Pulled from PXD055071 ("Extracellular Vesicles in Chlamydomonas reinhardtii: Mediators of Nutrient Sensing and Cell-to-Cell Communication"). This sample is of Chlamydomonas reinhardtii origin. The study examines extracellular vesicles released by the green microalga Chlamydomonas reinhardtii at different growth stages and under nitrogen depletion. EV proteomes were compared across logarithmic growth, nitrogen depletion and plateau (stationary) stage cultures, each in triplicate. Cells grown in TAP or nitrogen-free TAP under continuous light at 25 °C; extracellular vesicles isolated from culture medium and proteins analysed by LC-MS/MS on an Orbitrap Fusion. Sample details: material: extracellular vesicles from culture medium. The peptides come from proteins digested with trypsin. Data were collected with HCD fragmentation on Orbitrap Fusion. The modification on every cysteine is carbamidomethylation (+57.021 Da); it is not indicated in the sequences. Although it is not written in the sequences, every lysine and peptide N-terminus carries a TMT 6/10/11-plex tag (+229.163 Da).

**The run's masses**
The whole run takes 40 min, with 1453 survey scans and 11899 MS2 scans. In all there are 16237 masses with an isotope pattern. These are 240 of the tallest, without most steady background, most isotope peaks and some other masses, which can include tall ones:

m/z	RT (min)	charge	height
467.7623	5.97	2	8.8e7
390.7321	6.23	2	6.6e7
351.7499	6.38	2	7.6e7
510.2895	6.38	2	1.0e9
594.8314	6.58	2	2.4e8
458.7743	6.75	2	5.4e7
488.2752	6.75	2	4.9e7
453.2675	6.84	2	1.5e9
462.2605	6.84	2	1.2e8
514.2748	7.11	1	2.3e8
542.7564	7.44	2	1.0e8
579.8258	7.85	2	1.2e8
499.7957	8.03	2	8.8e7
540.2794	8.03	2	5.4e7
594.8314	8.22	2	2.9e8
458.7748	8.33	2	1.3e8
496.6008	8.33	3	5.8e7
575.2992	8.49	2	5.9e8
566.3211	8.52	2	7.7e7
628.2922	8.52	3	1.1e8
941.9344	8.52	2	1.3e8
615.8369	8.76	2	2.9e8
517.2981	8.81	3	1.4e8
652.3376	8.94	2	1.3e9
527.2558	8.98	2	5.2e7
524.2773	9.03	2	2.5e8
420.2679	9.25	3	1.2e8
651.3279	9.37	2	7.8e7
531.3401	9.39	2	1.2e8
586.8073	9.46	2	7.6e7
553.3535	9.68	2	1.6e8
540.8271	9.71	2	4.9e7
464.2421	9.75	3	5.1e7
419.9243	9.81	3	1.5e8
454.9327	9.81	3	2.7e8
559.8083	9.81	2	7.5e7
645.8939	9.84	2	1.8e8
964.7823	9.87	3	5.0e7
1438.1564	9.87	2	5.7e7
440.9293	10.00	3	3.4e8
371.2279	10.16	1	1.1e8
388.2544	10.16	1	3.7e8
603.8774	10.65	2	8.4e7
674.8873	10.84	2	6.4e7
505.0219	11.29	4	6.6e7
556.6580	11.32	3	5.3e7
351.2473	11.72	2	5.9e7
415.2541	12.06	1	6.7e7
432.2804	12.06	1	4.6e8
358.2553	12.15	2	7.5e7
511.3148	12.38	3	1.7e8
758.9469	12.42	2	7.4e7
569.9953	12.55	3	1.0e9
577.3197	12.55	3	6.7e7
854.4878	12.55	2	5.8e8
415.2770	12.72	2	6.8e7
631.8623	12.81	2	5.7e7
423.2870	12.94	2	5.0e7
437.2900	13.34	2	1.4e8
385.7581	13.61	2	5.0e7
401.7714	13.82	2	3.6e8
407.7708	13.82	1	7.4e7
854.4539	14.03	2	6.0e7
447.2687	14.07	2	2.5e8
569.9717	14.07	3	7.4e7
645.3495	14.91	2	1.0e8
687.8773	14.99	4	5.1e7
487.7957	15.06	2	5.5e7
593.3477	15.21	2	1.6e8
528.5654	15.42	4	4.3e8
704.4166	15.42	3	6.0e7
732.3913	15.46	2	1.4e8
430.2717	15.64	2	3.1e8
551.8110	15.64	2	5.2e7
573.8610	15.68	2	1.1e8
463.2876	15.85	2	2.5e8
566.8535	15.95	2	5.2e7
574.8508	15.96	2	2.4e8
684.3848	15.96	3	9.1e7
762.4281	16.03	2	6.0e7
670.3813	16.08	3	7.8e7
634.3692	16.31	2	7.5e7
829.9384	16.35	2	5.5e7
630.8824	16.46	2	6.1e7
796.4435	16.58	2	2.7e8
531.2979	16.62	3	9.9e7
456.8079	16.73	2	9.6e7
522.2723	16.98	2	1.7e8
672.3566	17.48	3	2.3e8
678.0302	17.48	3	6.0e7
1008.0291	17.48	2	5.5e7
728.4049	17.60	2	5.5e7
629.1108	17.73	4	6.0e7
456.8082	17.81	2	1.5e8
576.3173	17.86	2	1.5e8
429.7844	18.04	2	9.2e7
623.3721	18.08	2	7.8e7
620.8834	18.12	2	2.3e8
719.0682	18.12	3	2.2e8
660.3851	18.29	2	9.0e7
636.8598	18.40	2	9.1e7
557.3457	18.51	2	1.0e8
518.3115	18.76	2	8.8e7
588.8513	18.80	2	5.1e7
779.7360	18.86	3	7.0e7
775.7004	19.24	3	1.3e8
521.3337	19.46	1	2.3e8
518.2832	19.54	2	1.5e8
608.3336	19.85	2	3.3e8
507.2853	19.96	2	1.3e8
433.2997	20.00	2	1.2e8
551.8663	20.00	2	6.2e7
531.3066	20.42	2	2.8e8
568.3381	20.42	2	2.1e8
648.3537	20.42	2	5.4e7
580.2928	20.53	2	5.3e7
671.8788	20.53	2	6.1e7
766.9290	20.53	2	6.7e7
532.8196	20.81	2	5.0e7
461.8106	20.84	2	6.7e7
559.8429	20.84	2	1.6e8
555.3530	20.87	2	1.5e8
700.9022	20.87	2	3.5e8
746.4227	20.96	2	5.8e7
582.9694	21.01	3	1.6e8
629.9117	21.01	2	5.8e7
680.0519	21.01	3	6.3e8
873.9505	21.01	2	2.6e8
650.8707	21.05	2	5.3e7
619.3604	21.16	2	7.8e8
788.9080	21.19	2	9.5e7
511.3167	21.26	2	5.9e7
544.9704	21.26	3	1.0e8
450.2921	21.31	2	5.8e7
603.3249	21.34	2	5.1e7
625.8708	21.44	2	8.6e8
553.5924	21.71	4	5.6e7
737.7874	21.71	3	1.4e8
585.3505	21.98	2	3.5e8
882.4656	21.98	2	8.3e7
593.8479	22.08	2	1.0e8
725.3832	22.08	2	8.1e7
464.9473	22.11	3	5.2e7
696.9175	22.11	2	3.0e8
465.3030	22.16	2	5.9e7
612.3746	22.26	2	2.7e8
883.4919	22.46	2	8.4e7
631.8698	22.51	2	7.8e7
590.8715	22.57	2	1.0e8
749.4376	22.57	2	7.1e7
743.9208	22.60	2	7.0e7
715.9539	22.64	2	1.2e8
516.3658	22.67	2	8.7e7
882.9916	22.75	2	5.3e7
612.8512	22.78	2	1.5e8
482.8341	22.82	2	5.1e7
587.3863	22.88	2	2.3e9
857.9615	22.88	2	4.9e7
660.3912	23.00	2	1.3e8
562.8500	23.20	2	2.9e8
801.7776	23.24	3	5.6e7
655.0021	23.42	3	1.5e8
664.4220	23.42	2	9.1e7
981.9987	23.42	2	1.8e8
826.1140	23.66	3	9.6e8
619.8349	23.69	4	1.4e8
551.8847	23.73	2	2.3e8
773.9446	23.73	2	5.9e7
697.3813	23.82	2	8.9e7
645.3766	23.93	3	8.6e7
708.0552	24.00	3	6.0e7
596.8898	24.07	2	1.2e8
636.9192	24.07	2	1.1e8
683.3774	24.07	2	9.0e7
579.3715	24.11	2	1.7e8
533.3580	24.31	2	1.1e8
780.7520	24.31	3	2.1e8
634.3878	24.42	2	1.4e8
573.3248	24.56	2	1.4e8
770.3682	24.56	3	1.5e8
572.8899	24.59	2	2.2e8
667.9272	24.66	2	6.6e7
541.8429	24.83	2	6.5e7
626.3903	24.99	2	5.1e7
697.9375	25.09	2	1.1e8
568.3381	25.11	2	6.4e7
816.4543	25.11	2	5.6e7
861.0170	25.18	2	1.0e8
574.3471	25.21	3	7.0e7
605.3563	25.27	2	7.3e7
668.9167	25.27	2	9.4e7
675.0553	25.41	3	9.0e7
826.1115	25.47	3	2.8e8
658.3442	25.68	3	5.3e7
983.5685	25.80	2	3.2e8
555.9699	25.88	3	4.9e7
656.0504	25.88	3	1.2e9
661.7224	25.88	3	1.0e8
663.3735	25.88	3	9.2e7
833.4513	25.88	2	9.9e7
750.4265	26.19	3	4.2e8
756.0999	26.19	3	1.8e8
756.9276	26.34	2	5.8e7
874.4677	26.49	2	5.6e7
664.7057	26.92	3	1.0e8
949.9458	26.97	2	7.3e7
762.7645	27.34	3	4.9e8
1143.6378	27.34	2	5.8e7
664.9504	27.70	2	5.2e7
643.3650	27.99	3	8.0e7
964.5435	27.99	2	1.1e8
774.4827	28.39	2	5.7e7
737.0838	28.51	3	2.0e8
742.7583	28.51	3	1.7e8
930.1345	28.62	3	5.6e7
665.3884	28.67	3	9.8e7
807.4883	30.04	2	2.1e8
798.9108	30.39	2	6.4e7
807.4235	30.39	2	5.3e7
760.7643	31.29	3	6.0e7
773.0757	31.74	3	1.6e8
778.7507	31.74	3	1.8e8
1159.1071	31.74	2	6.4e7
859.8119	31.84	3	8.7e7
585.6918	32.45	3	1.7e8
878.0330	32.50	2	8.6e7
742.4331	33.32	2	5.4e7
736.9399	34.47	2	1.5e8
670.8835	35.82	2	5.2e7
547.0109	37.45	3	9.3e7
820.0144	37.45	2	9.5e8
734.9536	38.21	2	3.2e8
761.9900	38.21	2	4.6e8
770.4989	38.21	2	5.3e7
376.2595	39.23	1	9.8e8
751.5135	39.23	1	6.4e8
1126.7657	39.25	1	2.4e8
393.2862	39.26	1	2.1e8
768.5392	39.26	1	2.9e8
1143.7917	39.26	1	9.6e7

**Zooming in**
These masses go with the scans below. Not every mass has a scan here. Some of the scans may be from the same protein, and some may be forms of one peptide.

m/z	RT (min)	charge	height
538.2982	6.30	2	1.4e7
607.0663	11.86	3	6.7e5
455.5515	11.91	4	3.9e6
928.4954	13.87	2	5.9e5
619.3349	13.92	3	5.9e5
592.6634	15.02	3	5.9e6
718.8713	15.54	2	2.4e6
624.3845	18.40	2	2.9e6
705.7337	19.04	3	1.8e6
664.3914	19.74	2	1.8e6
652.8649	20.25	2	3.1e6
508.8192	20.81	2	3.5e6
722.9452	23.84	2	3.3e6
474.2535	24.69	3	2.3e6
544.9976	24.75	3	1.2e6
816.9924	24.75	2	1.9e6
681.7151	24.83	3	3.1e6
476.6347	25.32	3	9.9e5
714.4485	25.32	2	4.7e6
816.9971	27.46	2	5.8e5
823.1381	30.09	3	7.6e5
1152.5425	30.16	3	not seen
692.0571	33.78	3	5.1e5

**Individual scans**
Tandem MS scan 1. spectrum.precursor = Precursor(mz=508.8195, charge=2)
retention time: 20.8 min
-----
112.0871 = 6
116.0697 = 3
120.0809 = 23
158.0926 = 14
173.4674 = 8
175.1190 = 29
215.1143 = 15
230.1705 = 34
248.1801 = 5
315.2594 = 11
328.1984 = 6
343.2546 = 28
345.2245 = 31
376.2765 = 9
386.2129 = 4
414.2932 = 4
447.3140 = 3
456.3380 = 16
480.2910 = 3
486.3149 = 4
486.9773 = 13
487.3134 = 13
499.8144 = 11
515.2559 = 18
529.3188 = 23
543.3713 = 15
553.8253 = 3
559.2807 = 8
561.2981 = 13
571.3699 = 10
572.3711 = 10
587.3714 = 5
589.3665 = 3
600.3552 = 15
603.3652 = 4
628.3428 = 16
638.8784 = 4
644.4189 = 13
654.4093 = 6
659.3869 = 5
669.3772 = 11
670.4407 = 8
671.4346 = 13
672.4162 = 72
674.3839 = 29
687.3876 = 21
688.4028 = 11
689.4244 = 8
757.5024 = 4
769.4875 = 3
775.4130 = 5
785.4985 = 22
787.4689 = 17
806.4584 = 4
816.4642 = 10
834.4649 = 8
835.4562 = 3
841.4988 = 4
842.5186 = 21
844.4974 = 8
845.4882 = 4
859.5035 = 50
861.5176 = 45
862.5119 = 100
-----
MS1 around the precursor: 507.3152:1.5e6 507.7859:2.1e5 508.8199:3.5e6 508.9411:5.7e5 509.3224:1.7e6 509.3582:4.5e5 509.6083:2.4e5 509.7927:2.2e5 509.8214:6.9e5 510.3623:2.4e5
Plausible peptides:
1. LISELGR (98%)
Annotated peaks: 175.1190 y1, 345.2245 y3, 561.2981 y5, 674.3839 y6, 343.2546 b1, 456.3380 b2, 543.3713 b3, 672.4162 b4, 785.4985 b5, 842.5186 b6, 158.0926 y1-NH3, 215.1143 y2-NH3, 328.1984 y3-NH3, 654.4093 b4-H2O, 315.2594 a1, 644.4189 a4, 757.5024 a5, 499.8144 prec-H2O^2+, 112.0871 imm(R-NH3), 230.1705 cleaved tag

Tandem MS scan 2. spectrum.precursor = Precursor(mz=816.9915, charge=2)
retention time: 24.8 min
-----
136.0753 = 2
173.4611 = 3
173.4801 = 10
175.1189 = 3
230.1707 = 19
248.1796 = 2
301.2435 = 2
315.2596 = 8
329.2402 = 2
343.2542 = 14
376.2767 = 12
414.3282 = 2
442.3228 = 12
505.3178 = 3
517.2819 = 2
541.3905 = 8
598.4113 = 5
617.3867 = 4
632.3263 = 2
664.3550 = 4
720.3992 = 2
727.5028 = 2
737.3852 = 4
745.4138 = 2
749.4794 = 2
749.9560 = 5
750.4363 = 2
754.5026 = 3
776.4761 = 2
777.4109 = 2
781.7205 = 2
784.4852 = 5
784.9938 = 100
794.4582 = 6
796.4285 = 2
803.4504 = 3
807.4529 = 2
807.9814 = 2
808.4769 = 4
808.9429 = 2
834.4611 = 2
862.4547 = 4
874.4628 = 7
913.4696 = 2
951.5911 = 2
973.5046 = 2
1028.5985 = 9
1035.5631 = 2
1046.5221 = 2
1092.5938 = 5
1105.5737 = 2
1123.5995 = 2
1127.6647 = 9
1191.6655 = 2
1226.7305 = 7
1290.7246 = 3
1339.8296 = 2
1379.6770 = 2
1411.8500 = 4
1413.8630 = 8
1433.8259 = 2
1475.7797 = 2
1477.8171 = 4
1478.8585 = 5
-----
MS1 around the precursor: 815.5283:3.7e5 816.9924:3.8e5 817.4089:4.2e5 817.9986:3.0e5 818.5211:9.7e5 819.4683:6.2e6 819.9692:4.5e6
Plausible peptides:
1. IVVGGVNM[+15.9949]LEK (90%)
Annotated peaks: 376.2767 y1, 505.3178 y2, 1035.5631 y7, 1092.5938 y8, 1191.6655 y9, 1290.7246 y10, 343.2542 b1, 442.3228 b2, 541.3905 b3, 598.4113 b4, 754.5026 b6, 862.4547 y5-NH3, 1028.5985 y8-CH4SO, 1127.6647 y9-CH4SO, 1226.7305 y10-CH4SO, 315.2596 a1, 414.3282 a2, 784.9938 prec-CH4SO^2+, 807.9814 prec-H2O^2+, 808.4769 prec-NH3^2+, 230.1707 cleaved tag

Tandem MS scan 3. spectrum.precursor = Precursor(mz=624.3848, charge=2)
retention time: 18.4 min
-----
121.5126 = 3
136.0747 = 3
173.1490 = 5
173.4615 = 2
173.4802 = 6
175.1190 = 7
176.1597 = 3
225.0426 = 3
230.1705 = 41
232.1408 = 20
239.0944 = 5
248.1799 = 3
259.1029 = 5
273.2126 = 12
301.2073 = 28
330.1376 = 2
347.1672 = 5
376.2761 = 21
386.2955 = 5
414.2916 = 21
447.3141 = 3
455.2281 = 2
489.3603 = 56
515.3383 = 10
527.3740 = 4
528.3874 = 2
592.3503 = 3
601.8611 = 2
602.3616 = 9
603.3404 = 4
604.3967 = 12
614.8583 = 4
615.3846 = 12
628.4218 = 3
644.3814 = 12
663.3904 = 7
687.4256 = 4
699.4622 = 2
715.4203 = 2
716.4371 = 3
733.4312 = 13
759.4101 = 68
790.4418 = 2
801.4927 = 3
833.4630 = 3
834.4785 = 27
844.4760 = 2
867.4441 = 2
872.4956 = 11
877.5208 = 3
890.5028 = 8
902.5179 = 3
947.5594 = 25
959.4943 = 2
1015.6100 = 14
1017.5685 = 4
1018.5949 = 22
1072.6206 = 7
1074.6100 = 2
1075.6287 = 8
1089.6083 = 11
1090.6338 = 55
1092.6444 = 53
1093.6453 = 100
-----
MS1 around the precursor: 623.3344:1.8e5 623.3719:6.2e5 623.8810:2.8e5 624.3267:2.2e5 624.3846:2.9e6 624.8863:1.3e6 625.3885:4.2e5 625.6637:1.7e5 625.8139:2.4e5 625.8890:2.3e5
Plausible peptides:
1. ALTEDIK (99%)
Annotated peaks: 376.2761 y1, 489.3603 y2, 733.4312 y4, 834.4785 y5, 947.5594 y6, 301.2073 b1, 414.2916 b2, 515.3383 b3, 644.3814 b4, 759.4101 b5, 872.4956 b6, 715.4203 y4-H2O, 273.2126 a1, 386.2955 a2, 615.3846 prec-H2O^2+, 230.1705 cleaved tag

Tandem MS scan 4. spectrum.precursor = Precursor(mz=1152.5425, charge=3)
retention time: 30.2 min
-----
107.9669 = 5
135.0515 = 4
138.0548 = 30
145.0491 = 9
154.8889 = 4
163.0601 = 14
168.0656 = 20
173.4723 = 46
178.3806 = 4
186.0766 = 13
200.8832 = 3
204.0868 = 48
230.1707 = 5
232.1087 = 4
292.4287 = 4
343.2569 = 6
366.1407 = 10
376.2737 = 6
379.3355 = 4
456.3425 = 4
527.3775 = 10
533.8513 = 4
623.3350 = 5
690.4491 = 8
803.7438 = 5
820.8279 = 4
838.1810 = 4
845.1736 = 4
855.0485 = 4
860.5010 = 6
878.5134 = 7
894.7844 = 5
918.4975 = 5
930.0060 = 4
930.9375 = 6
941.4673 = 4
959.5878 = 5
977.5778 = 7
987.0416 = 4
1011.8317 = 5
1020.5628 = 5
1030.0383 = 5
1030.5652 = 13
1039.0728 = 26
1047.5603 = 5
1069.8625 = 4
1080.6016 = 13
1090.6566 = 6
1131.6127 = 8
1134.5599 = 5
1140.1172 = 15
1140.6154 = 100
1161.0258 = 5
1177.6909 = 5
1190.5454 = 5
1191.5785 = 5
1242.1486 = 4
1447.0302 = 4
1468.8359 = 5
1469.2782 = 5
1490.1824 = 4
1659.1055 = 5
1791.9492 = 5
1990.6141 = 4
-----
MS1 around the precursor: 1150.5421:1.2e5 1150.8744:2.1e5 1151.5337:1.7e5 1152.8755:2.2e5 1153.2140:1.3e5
Plausible peptides:
1. LLAYTSVLSYN[+1378.4757]CSK (90%)
Annotated peaks: 376.2737 y1, 623.3350 y3, 343.2569 b1, 456.3425 b2, 527.3775 b3, 690.4491 b4, 878.5134 b6, 977.5778 b7, 1090.6566 b8, 1177.6909 b9, 860.5010 b6-H2O, 959.5878 b7-H2O, 138.0548 HexNAc fragment oxonium, 168.0656 HexNAc-2H2O oxonium, 186.0766 HexNAc-H2O oxonium, 204.0868 HexNAc oxonium, 366.1407 HexHexNAc oxonium, 1039.0728 Y0^2+, 1140.6154 Y1^2+, 1242.1486 Y2^2+, 230.1707 cleaved tag

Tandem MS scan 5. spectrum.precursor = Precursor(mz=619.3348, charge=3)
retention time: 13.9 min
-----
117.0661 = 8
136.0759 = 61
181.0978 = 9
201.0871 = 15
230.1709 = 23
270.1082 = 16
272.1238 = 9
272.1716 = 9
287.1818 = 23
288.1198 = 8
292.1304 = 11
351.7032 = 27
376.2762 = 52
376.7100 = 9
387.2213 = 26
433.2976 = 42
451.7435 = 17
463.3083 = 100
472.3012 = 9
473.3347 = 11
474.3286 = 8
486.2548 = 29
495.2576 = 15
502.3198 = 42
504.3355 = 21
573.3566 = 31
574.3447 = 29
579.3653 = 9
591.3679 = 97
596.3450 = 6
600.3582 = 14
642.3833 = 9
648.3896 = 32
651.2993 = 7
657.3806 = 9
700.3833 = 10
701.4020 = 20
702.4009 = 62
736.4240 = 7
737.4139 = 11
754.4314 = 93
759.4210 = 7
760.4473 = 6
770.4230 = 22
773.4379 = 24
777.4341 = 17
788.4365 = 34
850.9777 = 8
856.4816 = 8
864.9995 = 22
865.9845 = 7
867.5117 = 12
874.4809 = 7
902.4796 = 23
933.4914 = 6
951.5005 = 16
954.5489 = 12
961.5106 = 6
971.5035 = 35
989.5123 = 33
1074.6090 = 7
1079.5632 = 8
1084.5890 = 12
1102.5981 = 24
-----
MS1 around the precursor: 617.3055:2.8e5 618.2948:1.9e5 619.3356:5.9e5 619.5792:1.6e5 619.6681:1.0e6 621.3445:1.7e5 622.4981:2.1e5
Plausible peptides:
1. ELQTSYQEGSAGK (99%)
Annotated peaks: 376.2762 y1, 433.2976 y2, 504.3355 y3, 591.3679 y4, 648.3896 y5, 777.4341 y6, 472.3012 b2, 600.3582 b3, 701.4020 b4, 788.4365 b5, 951.5005 b6, 1079.5632 b7, 573.3566 y4-H2O, 574.3447 y4-NH3, 287.1818 y4-H2O^2+, 759.4210 y6-H2O, 770.4230 b5-H2O, 933.4914 b6-H2O, 760.4473 a5, 136.0759 imm(Y), 230.1709 cleaved tag

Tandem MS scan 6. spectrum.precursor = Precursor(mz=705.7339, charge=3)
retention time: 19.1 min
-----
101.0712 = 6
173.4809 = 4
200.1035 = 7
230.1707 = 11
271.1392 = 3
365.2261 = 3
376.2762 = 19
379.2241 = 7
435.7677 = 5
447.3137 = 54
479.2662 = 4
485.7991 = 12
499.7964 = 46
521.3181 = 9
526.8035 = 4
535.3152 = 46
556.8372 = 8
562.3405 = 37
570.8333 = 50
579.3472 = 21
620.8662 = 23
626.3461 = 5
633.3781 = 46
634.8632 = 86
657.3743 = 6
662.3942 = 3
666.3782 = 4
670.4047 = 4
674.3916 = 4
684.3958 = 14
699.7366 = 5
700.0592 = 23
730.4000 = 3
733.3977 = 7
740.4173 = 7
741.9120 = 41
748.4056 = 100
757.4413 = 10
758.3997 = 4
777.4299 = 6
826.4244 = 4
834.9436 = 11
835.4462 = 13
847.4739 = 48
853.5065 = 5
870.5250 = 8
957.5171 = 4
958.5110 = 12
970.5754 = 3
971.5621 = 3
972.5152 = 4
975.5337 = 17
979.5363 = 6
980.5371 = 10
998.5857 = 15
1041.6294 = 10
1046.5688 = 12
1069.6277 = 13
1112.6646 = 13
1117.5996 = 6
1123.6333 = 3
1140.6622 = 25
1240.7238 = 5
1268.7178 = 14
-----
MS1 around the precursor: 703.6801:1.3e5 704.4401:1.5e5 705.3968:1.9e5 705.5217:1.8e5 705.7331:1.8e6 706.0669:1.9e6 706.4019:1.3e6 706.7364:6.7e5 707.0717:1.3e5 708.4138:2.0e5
Plausible peptides:
1. RLEELQAAQVDADAK (99%)
Annotated peaks: 376.2762 y1, 447.3137 y2, 562.3405 y3, 633.3781 y4, 748.4056 y5, 847.4739 y6, 975.5337 y7, 1046.5688 y8, 1117.5996 y9, 757.4413 b4, 379.2241 b4^2+, 870.5250 b5, 435.7677 b5^2+, 998.5857 b6, 499.7964 b6^2+, 1069.6277 b7, 535.3152 b7^2+, 1140.6622 b8, 570.8333 b8^2+, 1268.7178 b9, 634.8632 b9^2+, 684.3958 b10^2+, 741.9120 b11^2+, 777.4299 b12^2+, 834.9436 b13^2+, 730.4000 y5-H2O, 957.5171 y7-H2O, 958.5110 y7-NH3, 479.2662 y7-H2O^2+, 740.4173 b4-NH3, 853.5065 b5-NH3, 526.8035 b7-NH3^2+, 1123.6333 b8-NH3, 626.3461 b9-NH3^2+, 733.3977 b11-NH3^2+, 826.4244 b13-NH3^2+, 1041.6294 a7, 1112.6646 a8, 1240.7238 a9, 699.7366 prec-H2O^3+, 700.0592 prec-NH3^3+, 200.1035 int(QA), 271.1392 int(QAA), 101.0712 imm(Q), 230.1707 cleaved tag, 835.4462 b13^2+ isotope

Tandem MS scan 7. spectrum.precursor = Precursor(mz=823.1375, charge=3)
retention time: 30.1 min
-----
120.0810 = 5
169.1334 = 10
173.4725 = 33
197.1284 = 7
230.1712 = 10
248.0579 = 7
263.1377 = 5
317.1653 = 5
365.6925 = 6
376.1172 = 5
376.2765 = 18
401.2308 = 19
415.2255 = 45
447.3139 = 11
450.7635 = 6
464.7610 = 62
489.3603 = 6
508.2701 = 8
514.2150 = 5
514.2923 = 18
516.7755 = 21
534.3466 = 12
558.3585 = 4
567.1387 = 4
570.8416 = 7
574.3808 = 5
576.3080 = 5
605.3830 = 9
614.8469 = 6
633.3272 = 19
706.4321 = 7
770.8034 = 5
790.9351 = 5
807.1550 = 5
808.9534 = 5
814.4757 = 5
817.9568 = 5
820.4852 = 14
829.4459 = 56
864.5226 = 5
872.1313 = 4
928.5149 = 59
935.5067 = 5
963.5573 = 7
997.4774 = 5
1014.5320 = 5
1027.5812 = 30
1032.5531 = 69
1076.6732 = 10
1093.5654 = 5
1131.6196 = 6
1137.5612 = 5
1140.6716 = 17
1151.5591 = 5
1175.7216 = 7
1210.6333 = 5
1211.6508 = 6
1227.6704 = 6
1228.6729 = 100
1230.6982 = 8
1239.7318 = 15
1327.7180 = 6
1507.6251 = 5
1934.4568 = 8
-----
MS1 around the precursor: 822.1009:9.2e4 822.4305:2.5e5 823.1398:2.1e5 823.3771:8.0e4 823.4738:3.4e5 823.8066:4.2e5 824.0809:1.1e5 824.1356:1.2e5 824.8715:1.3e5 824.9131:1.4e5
Plausible peptides:
1. M[+15.9949]QAGPVVVLVPVPDNTASAK (99%)
Annotated peaks: 376.2765 y1, 447.3139 y2, 534.3466 y3, 605.3830 y4, 706.4321 y5, 820.4852 y6, 935.5067 y7, 1032.5531 y8, 516.7755 y8^2+, 1131.6196 y9, 1228.6729 y10, 614.8469 y10^2+, 576.3080 b3, 633.3272 b4, 829.4459 b6, 928.5149 b7, 1027.5812 b8, 1140.6716 b9, 1239.7318 b10, 1014.5320 y8-H2O, 508.2701 y8-NH3^2+, 1211.6508 y10-NH3, 1076.6732 b9-CH4SO, 169.1334 int(PV-CO), 197.1284 int(PV), 230.1712 cleaved tag

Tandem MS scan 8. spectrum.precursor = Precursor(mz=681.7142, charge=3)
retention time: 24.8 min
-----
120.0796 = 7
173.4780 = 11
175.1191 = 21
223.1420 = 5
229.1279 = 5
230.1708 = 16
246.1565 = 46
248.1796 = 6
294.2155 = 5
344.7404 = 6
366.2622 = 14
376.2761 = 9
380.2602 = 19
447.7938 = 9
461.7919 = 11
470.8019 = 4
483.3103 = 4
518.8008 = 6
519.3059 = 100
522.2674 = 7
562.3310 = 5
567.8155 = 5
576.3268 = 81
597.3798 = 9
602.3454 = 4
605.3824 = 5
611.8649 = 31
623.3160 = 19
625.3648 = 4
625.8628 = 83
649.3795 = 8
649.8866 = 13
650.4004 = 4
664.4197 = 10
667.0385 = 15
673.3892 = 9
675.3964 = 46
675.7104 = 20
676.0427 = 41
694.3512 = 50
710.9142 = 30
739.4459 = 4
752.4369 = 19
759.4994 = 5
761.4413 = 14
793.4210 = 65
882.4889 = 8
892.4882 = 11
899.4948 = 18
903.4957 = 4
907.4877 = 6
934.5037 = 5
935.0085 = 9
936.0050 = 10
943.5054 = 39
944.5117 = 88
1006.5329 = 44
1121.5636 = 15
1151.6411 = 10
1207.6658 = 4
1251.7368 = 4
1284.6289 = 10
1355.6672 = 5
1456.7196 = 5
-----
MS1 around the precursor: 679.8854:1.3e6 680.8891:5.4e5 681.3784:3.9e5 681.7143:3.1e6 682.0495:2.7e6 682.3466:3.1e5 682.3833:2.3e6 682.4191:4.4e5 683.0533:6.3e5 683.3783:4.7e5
Plausible peptides:
1. KTAYDNVVATFEAR (99%)
Annotated peaks: 175.1191 y1, 246.1565 y2, 522.2674 y4, 623.3160 y5, 694.3512 y6, 793.4210 y7, 892.4882 y8, 1006.5329 y9, 1121.5636 y10, 1284.6289 y11, 1355.6672 y12, 1456.7196 y13, 294.2155 b1^2+, 344.7404 b2^2+, 380.2602 b3^2+, 461.7919 b4^2+, 519.3059 b5^2+, 1151.6411 b6, 576.3268 b6^2+, 625.8628 b7^2+, 675.3964 b8^2+, 710.9142 b9^2+, 761.4413 b10^2+, 899.4948 b12^2+, 935.0085 b13^2+, 229.1279 y2-NH3, 567.8155 b6-NH3^2+, 752.4369 b10-H2O^2+, 675.7104 prec-H2O^3+, 676.0427 prec-NH3^3+, 120.0796 imm(F), 230.1708 cleaved tag

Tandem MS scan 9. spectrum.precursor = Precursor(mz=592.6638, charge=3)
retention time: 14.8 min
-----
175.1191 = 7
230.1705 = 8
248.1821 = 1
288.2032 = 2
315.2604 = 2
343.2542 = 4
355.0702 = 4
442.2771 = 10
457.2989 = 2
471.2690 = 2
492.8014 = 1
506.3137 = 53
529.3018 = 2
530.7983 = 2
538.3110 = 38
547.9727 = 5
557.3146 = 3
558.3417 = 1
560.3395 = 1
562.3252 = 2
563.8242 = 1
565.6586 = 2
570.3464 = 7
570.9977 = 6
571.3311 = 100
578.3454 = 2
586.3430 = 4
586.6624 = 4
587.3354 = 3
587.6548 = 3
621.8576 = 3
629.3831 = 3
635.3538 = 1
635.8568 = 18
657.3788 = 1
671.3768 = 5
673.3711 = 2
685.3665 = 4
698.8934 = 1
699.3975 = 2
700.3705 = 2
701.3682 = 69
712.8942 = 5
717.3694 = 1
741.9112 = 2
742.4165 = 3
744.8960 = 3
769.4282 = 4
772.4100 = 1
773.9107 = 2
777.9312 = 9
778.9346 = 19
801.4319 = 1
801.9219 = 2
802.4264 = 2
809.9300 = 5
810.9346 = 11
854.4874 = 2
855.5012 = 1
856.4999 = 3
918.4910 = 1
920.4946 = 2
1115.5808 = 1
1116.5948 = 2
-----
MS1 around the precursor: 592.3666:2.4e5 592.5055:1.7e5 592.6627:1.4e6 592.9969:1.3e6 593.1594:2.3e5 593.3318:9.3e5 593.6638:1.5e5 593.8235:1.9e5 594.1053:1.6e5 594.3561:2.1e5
Plausible peptides:
1. INEDPKDAM[+15.9949]LR (99%)
Annotated peaks: 175.1191 y1, 288.2032 y2, 538.3110 y7^2+, 717.3694 y10^2+, 343.2542 b1, 457.2989 b2, 586.3430 b3, 701.3682 b4, 578.3454 b6^2+, 635.8568 b7^2+, 671.3768 b8^2+, 744.8960 b9^2+, 801.4319 b10^2+, 442.2771 y4-CH4SO, 506.3137 y7-CH4SO^2+, 529.3018 y7-H2O^2+, 685.3665 y10-CH4SO^2+, 315.2604 a1, 558.3417 a3, 673.3711 a4, 571.3311 prec-CH4SO^3+, 586.6624 prec-H2O^3+, 570.3464 int(DPK), 230.1705 cleaved tag

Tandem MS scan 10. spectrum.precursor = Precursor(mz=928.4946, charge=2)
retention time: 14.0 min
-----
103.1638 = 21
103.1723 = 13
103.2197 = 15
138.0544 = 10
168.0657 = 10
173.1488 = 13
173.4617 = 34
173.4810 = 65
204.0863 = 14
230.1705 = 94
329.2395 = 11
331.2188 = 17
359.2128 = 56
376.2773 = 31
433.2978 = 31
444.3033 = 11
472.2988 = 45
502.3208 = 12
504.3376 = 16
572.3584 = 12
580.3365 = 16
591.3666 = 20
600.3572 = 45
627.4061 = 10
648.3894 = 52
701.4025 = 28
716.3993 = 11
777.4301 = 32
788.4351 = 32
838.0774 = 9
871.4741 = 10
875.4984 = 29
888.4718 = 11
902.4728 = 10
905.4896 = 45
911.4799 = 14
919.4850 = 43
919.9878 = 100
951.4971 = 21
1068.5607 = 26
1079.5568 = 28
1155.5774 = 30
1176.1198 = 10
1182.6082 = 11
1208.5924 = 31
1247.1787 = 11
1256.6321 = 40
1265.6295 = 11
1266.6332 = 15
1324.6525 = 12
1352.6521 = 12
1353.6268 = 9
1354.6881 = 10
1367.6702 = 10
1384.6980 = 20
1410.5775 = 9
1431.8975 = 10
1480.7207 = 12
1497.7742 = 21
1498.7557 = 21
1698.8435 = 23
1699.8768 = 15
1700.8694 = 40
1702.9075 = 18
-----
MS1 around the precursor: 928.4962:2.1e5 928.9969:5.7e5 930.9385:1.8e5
The same neutral mass as scan 5, at another charge and at about the same time. Recurring here: scan 5's b6, b7, y1, y2, y3, y4, y5 and y6.
Plausible peptides:
1. ELQTSYQEGSAGK (99%)
Annotated peaks: 376.2773 y1, 433.2978 y2, 504.3376 y3, 591.3666 y4, 648.3894 y5, 777.4301 y6, 905.4896 y7, 1068.5607 y8, 1155.5774 y9, 1256.6321 y10, 1384.6980 y11, 1497.7742 y12, 359.2128 b1, 472.2988 b2, 600.3572 b3, 701.4025 b4, 788.4351 b5, 951.4971 b6, 1079.5568 b7, 1208.5924 b8, 1265.6295 b9, 1352.6521 b10, 1480.7207 b12, 888.4718 y7-NH3, 1367.6702 y11-NH3, 331.2188 a1, 444.3033 a2, 572.3584 a3, 1324.6525 a10, 919.4850 prec-H2O^2+, 919.9878 prec-NH3^2+, 230.1705 cleaved tag, 1266.6332 b9 isotope

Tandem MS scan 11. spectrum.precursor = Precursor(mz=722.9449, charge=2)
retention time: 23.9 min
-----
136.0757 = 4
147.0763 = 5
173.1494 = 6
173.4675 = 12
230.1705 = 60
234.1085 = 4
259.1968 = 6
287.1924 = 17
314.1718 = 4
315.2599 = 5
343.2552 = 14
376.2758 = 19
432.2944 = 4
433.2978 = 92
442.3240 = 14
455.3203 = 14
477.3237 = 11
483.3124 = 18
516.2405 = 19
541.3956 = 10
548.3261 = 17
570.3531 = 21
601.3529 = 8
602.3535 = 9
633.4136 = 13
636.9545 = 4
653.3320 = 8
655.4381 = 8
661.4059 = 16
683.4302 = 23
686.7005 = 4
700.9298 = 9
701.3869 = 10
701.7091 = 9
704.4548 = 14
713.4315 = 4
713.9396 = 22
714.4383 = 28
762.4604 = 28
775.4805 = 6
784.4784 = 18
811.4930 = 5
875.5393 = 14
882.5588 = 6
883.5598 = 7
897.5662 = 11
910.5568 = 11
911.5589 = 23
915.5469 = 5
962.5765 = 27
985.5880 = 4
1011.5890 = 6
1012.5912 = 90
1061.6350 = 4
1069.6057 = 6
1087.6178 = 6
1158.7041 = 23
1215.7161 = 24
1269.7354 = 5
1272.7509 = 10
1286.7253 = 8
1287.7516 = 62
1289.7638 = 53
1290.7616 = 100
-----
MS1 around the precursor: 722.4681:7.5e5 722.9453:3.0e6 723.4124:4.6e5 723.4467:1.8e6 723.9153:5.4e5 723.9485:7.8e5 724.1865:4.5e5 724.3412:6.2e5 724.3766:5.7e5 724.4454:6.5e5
Plausible peptides:
1. GPVSLTLDGK (99%)
Annotated peaks: 376.2758 y1, 433.2978 y2, 548.3261 y3, 661.4059 y4, 762.4604 y5, 875.5393 y6, 962.5765 y7, 1061.6350 y8, 1158.7041 y9, 287.1924 b1, 483.3124 b3, 570.3531 b4, 683.4302 b5, 784.4784 b6, 897.5662 b7, 1012.5912 b8, 1069.6057 b9, 259.1968 a1, 455.3203 a3, 655.4381 a5, 713.9396 prec-H2O^2+, 714.4383 prec-NH3^2+, 230.1705 cleaved tag

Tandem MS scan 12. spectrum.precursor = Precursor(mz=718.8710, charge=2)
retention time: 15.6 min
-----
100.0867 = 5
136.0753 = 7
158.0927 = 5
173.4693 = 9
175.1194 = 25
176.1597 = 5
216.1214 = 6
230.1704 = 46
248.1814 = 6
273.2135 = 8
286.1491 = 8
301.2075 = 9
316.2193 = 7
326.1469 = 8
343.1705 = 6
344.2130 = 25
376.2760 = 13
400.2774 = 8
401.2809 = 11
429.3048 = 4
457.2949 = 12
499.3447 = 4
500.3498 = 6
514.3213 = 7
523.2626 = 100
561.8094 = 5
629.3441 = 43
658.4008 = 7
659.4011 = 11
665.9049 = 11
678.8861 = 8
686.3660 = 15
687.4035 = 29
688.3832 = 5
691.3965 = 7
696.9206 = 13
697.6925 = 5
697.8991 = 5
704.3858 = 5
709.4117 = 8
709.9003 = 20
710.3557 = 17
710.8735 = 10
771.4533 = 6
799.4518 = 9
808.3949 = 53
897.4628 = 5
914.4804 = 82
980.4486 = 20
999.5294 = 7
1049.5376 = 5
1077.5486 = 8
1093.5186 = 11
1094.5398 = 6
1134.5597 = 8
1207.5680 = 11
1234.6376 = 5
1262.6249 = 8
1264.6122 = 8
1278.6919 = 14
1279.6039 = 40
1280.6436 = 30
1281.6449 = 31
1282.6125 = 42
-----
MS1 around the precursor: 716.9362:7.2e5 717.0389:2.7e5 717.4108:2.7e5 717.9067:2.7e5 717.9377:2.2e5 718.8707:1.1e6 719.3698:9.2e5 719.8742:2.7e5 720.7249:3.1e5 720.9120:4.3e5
Plausible peptides:
1. NLGDGIDYGQR (99%)
Annotated peaks: 175.1194 y1, 523.2626 y4, 808.3949 y7, 980.4486 y9, 1093.5186 y10, 344.2130 b1, 457.2949 b2, 514.3213 b3, 629.3441 b4, 686.3660 b5, 799.4518 b6, 914.4804 b7, 1077.5486 b8, 1134.5597 b9, 1262.6249 b10, 158.0927 y1-NH3, 286.1491 y2-NH3, 343.1705 y3-NH3, 897.4628 b7-NH3, 316.2193 a1, 429.3048 a2, 771.4533 a6, 710.3557 prec-NH3^2+, 136.0753 imm(Y), 230.1704 cleaved tag

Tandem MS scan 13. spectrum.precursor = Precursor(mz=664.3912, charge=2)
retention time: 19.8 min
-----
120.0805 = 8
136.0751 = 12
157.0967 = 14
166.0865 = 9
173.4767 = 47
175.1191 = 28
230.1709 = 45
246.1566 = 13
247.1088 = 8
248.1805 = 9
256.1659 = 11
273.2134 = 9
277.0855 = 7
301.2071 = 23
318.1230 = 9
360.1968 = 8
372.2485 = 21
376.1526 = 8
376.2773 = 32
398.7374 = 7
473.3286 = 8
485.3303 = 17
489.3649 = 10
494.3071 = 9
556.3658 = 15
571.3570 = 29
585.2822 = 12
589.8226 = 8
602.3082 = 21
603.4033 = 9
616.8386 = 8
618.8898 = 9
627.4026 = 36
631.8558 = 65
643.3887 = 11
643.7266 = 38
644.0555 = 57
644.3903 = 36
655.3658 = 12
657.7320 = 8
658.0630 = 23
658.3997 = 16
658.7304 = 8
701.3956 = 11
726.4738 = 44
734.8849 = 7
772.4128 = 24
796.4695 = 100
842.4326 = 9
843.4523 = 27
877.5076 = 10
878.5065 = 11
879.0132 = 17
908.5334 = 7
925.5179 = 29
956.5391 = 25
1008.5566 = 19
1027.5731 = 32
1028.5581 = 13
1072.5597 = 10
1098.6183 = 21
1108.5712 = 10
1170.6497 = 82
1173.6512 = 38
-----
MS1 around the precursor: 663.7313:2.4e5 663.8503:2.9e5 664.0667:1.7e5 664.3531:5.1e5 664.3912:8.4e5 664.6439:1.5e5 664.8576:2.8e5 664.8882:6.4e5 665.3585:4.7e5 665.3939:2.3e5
Plausible peptides:
1. AALAAVPAVCR (99%)
Annotated peaks: 175.1191 y1, 602.3082 y5, 772.4128 y7, 843.4523 y8, 956.5391 y9, 1027.5731 y10, 301.2071 b1, 372.2485 b2, 485.3303 b3, 556.3658 b4, 627.4026 b5, 726.4738 b6, 318.1230 y2-NH3, 585.2822 y5-NH3, 273.2134 a1, 256.1659 int(ALA), 230.1709 cleaved tag

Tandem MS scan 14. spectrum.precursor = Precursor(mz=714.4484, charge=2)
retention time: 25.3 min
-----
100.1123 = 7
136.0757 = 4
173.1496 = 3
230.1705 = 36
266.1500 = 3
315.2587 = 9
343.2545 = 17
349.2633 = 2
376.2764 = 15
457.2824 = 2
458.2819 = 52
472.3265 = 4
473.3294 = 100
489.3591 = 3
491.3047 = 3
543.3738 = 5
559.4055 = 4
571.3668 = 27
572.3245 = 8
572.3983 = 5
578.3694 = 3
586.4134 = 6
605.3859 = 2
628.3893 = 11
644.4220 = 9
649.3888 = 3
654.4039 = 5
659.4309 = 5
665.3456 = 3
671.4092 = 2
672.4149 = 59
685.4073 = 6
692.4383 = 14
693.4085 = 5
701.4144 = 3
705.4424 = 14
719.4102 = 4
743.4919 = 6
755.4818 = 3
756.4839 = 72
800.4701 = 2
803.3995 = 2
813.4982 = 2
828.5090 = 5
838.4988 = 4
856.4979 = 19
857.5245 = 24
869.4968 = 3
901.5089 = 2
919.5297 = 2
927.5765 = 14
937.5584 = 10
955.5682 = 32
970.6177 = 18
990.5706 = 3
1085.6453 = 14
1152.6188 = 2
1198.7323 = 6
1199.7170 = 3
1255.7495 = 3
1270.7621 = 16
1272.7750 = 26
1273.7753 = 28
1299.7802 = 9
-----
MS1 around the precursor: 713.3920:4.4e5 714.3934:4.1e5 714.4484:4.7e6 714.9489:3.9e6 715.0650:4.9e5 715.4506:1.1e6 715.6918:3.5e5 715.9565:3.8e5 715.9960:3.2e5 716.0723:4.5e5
Plausible peptides:
1. LDLTPSVPK (99%)
Annotated peaks: 376.2764 y1, 473.3294 y2, 572.3983 y3, 659.4309 y4, 756.4839 y5, 857.5245 y6, 970.6177 y7, 1085.6453 y8, 343.2545 b1, 458.2819 b2, 571.3668 b3, 672.4149 b4, 856.4979 b6, 955.5682 b7, 654.4039 b4-H2O, 937.5584 b7-H2O, 315.2587 a1, 543.3738 a3, 644.4220 a4, 828.5090 a6, 927.5765 a7, 705.4424 prec-H2O^2+, 230.1705 cleaved tag

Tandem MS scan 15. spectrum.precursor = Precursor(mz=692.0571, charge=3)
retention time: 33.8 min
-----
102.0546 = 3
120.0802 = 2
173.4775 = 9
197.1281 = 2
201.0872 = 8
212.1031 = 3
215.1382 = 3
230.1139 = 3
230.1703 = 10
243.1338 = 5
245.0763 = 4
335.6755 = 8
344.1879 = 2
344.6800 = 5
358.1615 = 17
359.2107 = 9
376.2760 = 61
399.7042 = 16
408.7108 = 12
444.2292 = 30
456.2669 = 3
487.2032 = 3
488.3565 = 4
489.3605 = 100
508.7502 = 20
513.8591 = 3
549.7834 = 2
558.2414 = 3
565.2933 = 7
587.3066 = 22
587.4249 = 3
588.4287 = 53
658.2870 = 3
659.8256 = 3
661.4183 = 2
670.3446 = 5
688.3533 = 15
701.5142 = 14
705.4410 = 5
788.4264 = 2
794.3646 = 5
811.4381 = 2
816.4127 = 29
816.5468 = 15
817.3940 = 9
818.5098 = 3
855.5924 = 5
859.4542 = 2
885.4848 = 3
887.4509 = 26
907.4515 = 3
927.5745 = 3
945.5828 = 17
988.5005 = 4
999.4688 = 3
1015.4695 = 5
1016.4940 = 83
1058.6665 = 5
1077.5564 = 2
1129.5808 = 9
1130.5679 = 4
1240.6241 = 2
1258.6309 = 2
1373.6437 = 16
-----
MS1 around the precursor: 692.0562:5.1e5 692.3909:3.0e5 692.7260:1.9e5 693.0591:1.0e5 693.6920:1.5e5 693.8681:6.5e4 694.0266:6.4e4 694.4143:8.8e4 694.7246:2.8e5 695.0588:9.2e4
Plausible peptides:
1. EPMTQAEIEDLVLK (99%)
Annotated peaks: 376.2760 y1, 489.3605 y2, 588.4287 y3, 701.5142 y4, 816.5468 y5, 945.5828 y6, 1058.6665 y7, 359.2107 b1, 456.2669 b2, 587.3066 b3, 688.3533 b4, 816.4127 b5, 887.4509 b6, 1016.4940 b7, 1129.5808 b8, 1258.6309 b9, 1373.6437 b10, 927.5745 y6-H2O, 670.3446 b4-H2O, 999.4688 b7-NH3, 859.4542 a6, 988.5005 a7, 201.0872 int(AE), 212.1031 int(TQ-H2O), 215.1382 int(EI-CO), 230.1139 int(TQ), 243.1338 int(EI), 245.0763 int(ED), 358.1615 int(IED), 487.2032 int(EIED), 658.2870 int(PMTQAE), 102.0546 imm(E), 230.1703 cleaved tag

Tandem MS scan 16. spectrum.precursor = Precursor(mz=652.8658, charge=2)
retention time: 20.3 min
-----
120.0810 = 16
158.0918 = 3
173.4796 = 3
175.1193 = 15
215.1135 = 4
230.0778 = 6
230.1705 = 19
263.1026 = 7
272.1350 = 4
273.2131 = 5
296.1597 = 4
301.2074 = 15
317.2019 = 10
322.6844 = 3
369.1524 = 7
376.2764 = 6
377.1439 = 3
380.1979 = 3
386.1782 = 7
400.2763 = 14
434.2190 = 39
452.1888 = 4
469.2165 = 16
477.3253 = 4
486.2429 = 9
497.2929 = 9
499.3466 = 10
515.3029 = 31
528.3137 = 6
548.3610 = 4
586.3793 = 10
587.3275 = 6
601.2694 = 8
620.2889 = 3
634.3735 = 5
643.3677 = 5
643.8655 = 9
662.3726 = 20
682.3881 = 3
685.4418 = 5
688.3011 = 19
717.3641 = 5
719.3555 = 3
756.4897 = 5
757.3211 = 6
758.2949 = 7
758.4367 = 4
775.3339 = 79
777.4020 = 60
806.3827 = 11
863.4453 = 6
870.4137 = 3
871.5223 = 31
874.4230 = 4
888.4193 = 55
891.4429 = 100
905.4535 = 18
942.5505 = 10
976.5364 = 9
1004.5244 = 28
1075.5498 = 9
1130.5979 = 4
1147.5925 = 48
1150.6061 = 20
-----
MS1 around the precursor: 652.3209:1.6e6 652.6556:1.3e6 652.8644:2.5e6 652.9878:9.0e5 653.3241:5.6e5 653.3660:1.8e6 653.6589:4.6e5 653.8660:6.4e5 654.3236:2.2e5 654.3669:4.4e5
Plausible peptides:
1. AVVSVADAMGR (99%)
Annotated peaks: 175.1193 y1, 434.2190 y4, 620.2889 y6, 719.3555 y7, 806.3827 y8, 905.4535 y9, 1004.5244 y10, 301.2074 b1, 400.2763 b2, 499.3466 b3, 586.3793 b4, 685.4418 b5, 756.4897 b6, 871.5223 b7, 942.5505 b8, 1130.5979 b10, 158.0918 y1-NH3, 215.1135 y2-NH3, 888.4193 y9-NH3, 273.2131 a1, 643.8655 prec-H2O^2+, 230.1705 cleaved tag

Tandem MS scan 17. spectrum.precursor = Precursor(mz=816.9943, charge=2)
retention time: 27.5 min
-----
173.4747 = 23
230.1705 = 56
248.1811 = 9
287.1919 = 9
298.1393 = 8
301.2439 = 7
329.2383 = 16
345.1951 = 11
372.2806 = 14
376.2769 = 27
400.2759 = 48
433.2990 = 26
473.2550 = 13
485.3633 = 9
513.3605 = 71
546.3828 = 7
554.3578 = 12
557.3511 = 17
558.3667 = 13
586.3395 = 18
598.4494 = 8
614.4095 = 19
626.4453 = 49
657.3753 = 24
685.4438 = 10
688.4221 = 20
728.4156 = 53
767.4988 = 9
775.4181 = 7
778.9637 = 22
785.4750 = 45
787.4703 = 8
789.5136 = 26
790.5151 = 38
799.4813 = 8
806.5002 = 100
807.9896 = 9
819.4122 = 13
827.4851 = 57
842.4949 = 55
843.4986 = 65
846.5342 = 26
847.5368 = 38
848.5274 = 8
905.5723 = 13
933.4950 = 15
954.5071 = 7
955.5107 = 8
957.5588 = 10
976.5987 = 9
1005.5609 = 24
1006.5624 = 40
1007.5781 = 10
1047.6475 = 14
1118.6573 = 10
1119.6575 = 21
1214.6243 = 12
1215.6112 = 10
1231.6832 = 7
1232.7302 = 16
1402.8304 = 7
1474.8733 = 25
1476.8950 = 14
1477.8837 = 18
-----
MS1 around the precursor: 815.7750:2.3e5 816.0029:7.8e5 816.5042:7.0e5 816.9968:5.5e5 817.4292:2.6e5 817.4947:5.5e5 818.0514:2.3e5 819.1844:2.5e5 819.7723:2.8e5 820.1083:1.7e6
Plausible peptides:
1. DQLAAVPYLGK (99%)
Annotated peaks: 376.2769 y1, 433.2990 y2, 546.3828 y3, 806.5002 y5, 905.5723 y6, 976.5987 y7, 1047.6475 y8, 345.1951 b1, 473.2550 b2, 586.3395 b3, 657.3753 b4, 728.4156 b5, 827.4851 b6, 807.9896 prec-H2O^2+, 230.1705 cleaved tag

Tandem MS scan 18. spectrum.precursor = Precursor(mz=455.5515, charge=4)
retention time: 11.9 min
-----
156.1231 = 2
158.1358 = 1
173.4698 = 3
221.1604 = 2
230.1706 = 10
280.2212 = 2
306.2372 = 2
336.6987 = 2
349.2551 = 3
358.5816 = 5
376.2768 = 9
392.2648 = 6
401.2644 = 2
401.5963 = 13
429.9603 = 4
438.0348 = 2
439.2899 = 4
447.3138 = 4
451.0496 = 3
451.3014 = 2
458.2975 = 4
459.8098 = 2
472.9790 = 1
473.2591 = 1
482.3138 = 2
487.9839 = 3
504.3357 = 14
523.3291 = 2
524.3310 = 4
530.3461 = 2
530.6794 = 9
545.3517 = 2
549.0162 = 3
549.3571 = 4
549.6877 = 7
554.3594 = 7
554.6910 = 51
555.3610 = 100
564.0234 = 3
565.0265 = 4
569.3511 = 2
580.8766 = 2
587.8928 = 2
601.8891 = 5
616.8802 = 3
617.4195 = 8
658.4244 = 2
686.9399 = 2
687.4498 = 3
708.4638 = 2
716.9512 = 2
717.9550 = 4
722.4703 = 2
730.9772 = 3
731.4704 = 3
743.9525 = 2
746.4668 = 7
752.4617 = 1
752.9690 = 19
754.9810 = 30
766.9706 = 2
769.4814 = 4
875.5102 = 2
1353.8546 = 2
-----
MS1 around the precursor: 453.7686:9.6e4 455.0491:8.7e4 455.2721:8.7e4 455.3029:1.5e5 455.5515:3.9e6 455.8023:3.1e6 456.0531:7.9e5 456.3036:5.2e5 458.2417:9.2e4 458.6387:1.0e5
Plausible peptides:
1. KKEELGAK (99%)
Annotated peaks: 376.2768 y1, 447.3138 y2, 504.3357 y3, 617.4195 y4, 746.4668 y5, 875.5102 y6, 616.8802 y7^2+, 358.5816 b3^3+, 601.8891 b4^2+, 401.5963 b4^3+, 658.4244 b5^2+, 439.2899 b5^3+, 686.9399 b6^2+, 458.2975 b6^3+, 722.4703 b7^2+, 451.0496 prec-H2O^4+, 451.3014 prec-NH3^4+, 230.1706 cleaved tag

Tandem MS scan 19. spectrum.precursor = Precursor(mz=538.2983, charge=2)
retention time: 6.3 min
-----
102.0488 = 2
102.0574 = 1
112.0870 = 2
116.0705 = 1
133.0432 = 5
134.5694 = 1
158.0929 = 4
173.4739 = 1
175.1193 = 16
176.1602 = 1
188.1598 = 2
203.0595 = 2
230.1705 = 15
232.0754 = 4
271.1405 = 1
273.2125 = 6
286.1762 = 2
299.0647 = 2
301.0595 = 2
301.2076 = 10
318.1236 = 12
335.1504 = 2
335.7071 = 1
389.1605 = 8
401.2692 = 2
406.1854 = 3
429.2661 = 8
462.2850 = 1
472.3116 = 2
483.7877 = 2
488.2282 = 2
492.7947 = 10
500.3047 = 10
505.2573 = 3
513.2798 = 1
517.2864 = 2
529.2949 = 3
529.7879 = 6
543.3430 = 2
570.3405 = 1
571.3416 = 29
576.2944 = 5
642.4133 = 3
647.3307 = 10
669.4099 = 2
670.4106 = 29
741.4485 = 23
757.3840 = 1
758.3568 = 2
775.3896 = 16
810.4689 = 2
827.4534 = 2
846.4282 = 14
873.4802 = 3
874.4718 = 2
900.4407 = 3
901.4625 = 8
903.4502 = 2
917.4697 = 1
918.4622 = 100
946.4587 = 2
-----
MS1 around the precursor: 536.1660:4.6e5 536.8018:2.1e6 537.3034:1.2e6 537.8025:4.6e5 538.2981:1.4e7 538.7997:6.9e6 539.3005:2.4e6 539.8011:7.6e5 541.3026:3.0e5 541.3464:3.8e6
Plausible peptides:
1. AQAAVACR (99%)
Annotated peaks: 175.1193 y1, 335.1504 y2, 406.1854 y3, 505.2573 y4, 576.2944 y5, 647.3307 y6, 775.3896 y7, 301.2076 b1, 429.2661 b2, 500.3047 b3, 571.3416 b4, 670.4106 b5, 741.4485 b6, 158.0929 y1-NH3, 318.1236 y2-NH3, 389.1605 y3-NH3, 488.2282 y4-NH3, 758.3568 y7-NH3, 273.2125 a1, 401.2692 a2, 472.3116 a3, 543.3430 a4, 642.4133 a5, 529.2949 prec-H2O^2+, 529.7879 prec-NH3^2+, 232.0754 int(AC), 271.1405 int(QAA), 112.0870 imm(R-NH3), 133.0432 imm(C(cam)), 230.1705 cleaved tag

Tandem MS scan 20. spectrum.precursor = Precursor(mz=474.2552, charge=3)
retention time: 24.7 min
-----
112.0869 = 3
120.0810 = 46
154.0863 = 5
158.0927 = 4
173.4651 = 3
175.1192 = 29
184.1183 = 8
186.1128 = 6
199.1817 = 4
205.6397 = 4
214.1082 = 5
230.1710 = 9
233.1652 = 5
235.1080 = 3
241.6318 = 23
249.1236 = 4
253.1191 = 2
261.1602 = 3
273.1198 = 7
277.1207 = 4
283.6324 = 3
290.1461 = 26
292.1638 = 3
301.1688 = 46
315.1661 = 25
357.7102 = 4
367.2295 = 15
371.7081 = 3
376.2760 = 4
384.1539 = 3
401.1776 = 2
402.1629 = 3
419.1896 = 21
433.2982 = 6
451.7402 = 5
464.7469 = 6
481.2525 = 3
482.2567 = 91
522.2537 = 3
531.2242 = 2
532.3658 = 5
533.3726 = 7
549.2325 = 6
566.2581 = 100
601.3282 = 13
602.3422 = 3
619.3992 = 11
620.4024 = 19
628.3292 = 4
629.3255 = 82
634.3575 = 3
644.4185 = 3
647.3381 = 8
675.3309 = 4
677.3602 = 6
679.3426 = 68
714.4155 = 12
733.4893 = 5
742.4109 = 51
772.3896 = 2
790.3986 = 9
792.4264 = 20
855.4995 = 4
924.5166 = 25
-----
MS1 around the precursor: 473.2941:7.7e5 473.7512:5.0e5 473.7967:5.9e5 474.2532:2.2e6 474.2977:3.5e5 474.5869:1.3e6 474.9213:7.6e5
Plausible peptides:
1. HDFLIFEDR (99%)
Annotated peaks: 175.1192 y1, 290.1461 y2, 419.1896 y3, 566.2581 y4, 283.6324 y4^2+, 679.3426 y5, 792.4264 y6, 367.2295 b1, 184.1183 b1^2+, 482.2567 b2, 241.6318 b2^2+, 629.3255 b3, 315.1661 b3^2+, 742.4109 b4, 371.7081 b4^2+, 855.4995 b5, 158.0927 y1-NH3, 273.1198 y2-NH3, 401.1776 y3-H2O, 402.1629 y3-NH3, 549.2325 y4-NH3, 601.3282 a3, 714.4155 a4, 233.1652 int(FL-CO), 249.1236 int(FE-CO), 261.1602 int(FL), 277.1207 int(FE), 112.0869 imm(R-NH3), 120.0810 imm(F), 230.1710 cleaved tag

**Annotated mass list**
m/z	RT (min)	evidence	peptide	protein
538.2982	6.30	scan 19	AQAAVACR	Uncharacterized protein (A8IYA1)
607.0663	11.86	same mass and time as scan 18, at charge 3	KKEELGAK	IFT81
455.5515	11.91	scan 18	KKEELGAK	IFT81
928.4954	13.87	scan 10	ELQTSYQEGSAGK	IFT81
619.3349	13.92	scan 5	ELQTSYQEGSAGK	IFT81
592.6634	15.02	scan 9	INEDPKDAM[+15.9949]LR	FLA10
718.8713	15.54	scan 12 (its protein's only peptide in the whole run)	NLGDGIDYGQR	PACRG (rests on one peptide)
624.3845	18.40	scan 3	ALTEDIK	FAD/NAD(P)-binding domain-containing protein (A8JHH4)
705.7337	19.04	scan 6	RLEELQAAQVDADAK	FLA10
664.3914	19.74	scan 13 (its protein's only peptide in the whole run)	AALAAVPAVCR	TROVE domain-containing protein (A0A2K3CQP7) (rests on one peptide)
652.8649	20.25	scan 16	AVVSVADAMGR	Uncharacterized protein (A8IYA1)
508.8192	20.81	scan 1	LISELGR	Adenylosuccinate lyase (A0A2K3CZ88)
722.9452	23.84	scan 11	GPVSLTLDGK	FAD/NAD(P)-binding domain-containing protein (A8JHH4)
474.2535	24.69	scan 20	HDFLIFEDR	Uridine 5'-monophosphate synthase (A0A2K3E7W9)
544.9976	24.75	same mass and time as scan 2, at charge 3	IVVGGVNM[+15.9949]LEK	FLA10
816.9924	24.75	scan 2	IVVGGVNM[+15.9949]LEK	FLA10
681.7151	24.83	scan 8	KTAYDNVVATFEAR	IFT81
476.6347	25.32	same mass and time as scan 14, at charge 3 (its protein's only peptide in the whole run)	LDLTPSVPK	Uncharacterized protein (A0A2K3E3Y4) (rests on one peptide)
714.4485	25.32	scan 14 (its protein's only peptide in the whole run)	LDLTPSVPK	Uncharacterized protein (A0A2K3E3Y4) (rests on one peptide)
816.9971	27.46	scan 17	DQLAAVPYLGK	Adenylosuccinate lyase (A0A2K3CZ88)
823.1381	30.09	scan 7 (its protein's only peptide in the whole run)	M[+15.9949]QAGPVVVLVPVPDNTASAK	Uncharacterized protein (A8JA80) (rests on one peptide)
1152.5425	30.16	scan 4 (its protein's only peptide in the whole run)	LLAYTSVLSYN[+1378.4757]CSK	Uncharacterized protein (A0A2K3D7U0) (rests on one peptide)
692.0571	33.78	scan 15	EPMTQAEIEDLVLK	Uridine 5'-monophosphate synthase (A0A2K3E7W9)

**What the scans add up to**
- Scans 1 and 17: 2 peptides of Adenylosuccinate lyase (CHLRE_13g565450v5, A0A2K3CZ88). These scans cover residues 213-219 and 259-269 of its 523 residues.
- Scans 2, 6 and 9: 3 peptides of Kinesin-like protein FLA10 (FLA10, P46869). These scans cover residues 359-369, 512-522 and 550-564 of its 786 residues.
- Scans 3 and 11: 2 peptides of FAD/NAD(P)-binding domain-containing protein (CHLRE_12g556228v5, A8JHH4). These scans cover residues 126-132 and 208-217 of its 366 residues.
- Scans 5, 8, 10 and 18: 3 peptides of Intraflagellar transport protein 81 (IFT81, Q68RJ5). These scans cover residues 247-259, 357-364 and 530-543 of its 683 residues.
- Scans 15 and 20: 2 peptides of Uridine 5'-monophosphate synthase (CHLRE_01g048950v5, A0A2K3E7W9). These scans cover residues 31-44 and 336-344 of its 514 residues.
- Scans 16 and 19: 2 peptides of Uncharacterized protein (CHLRE_12g546600v5, A8IYA1). These scans cover residues 266-273 and 327-337 of its 363 residues.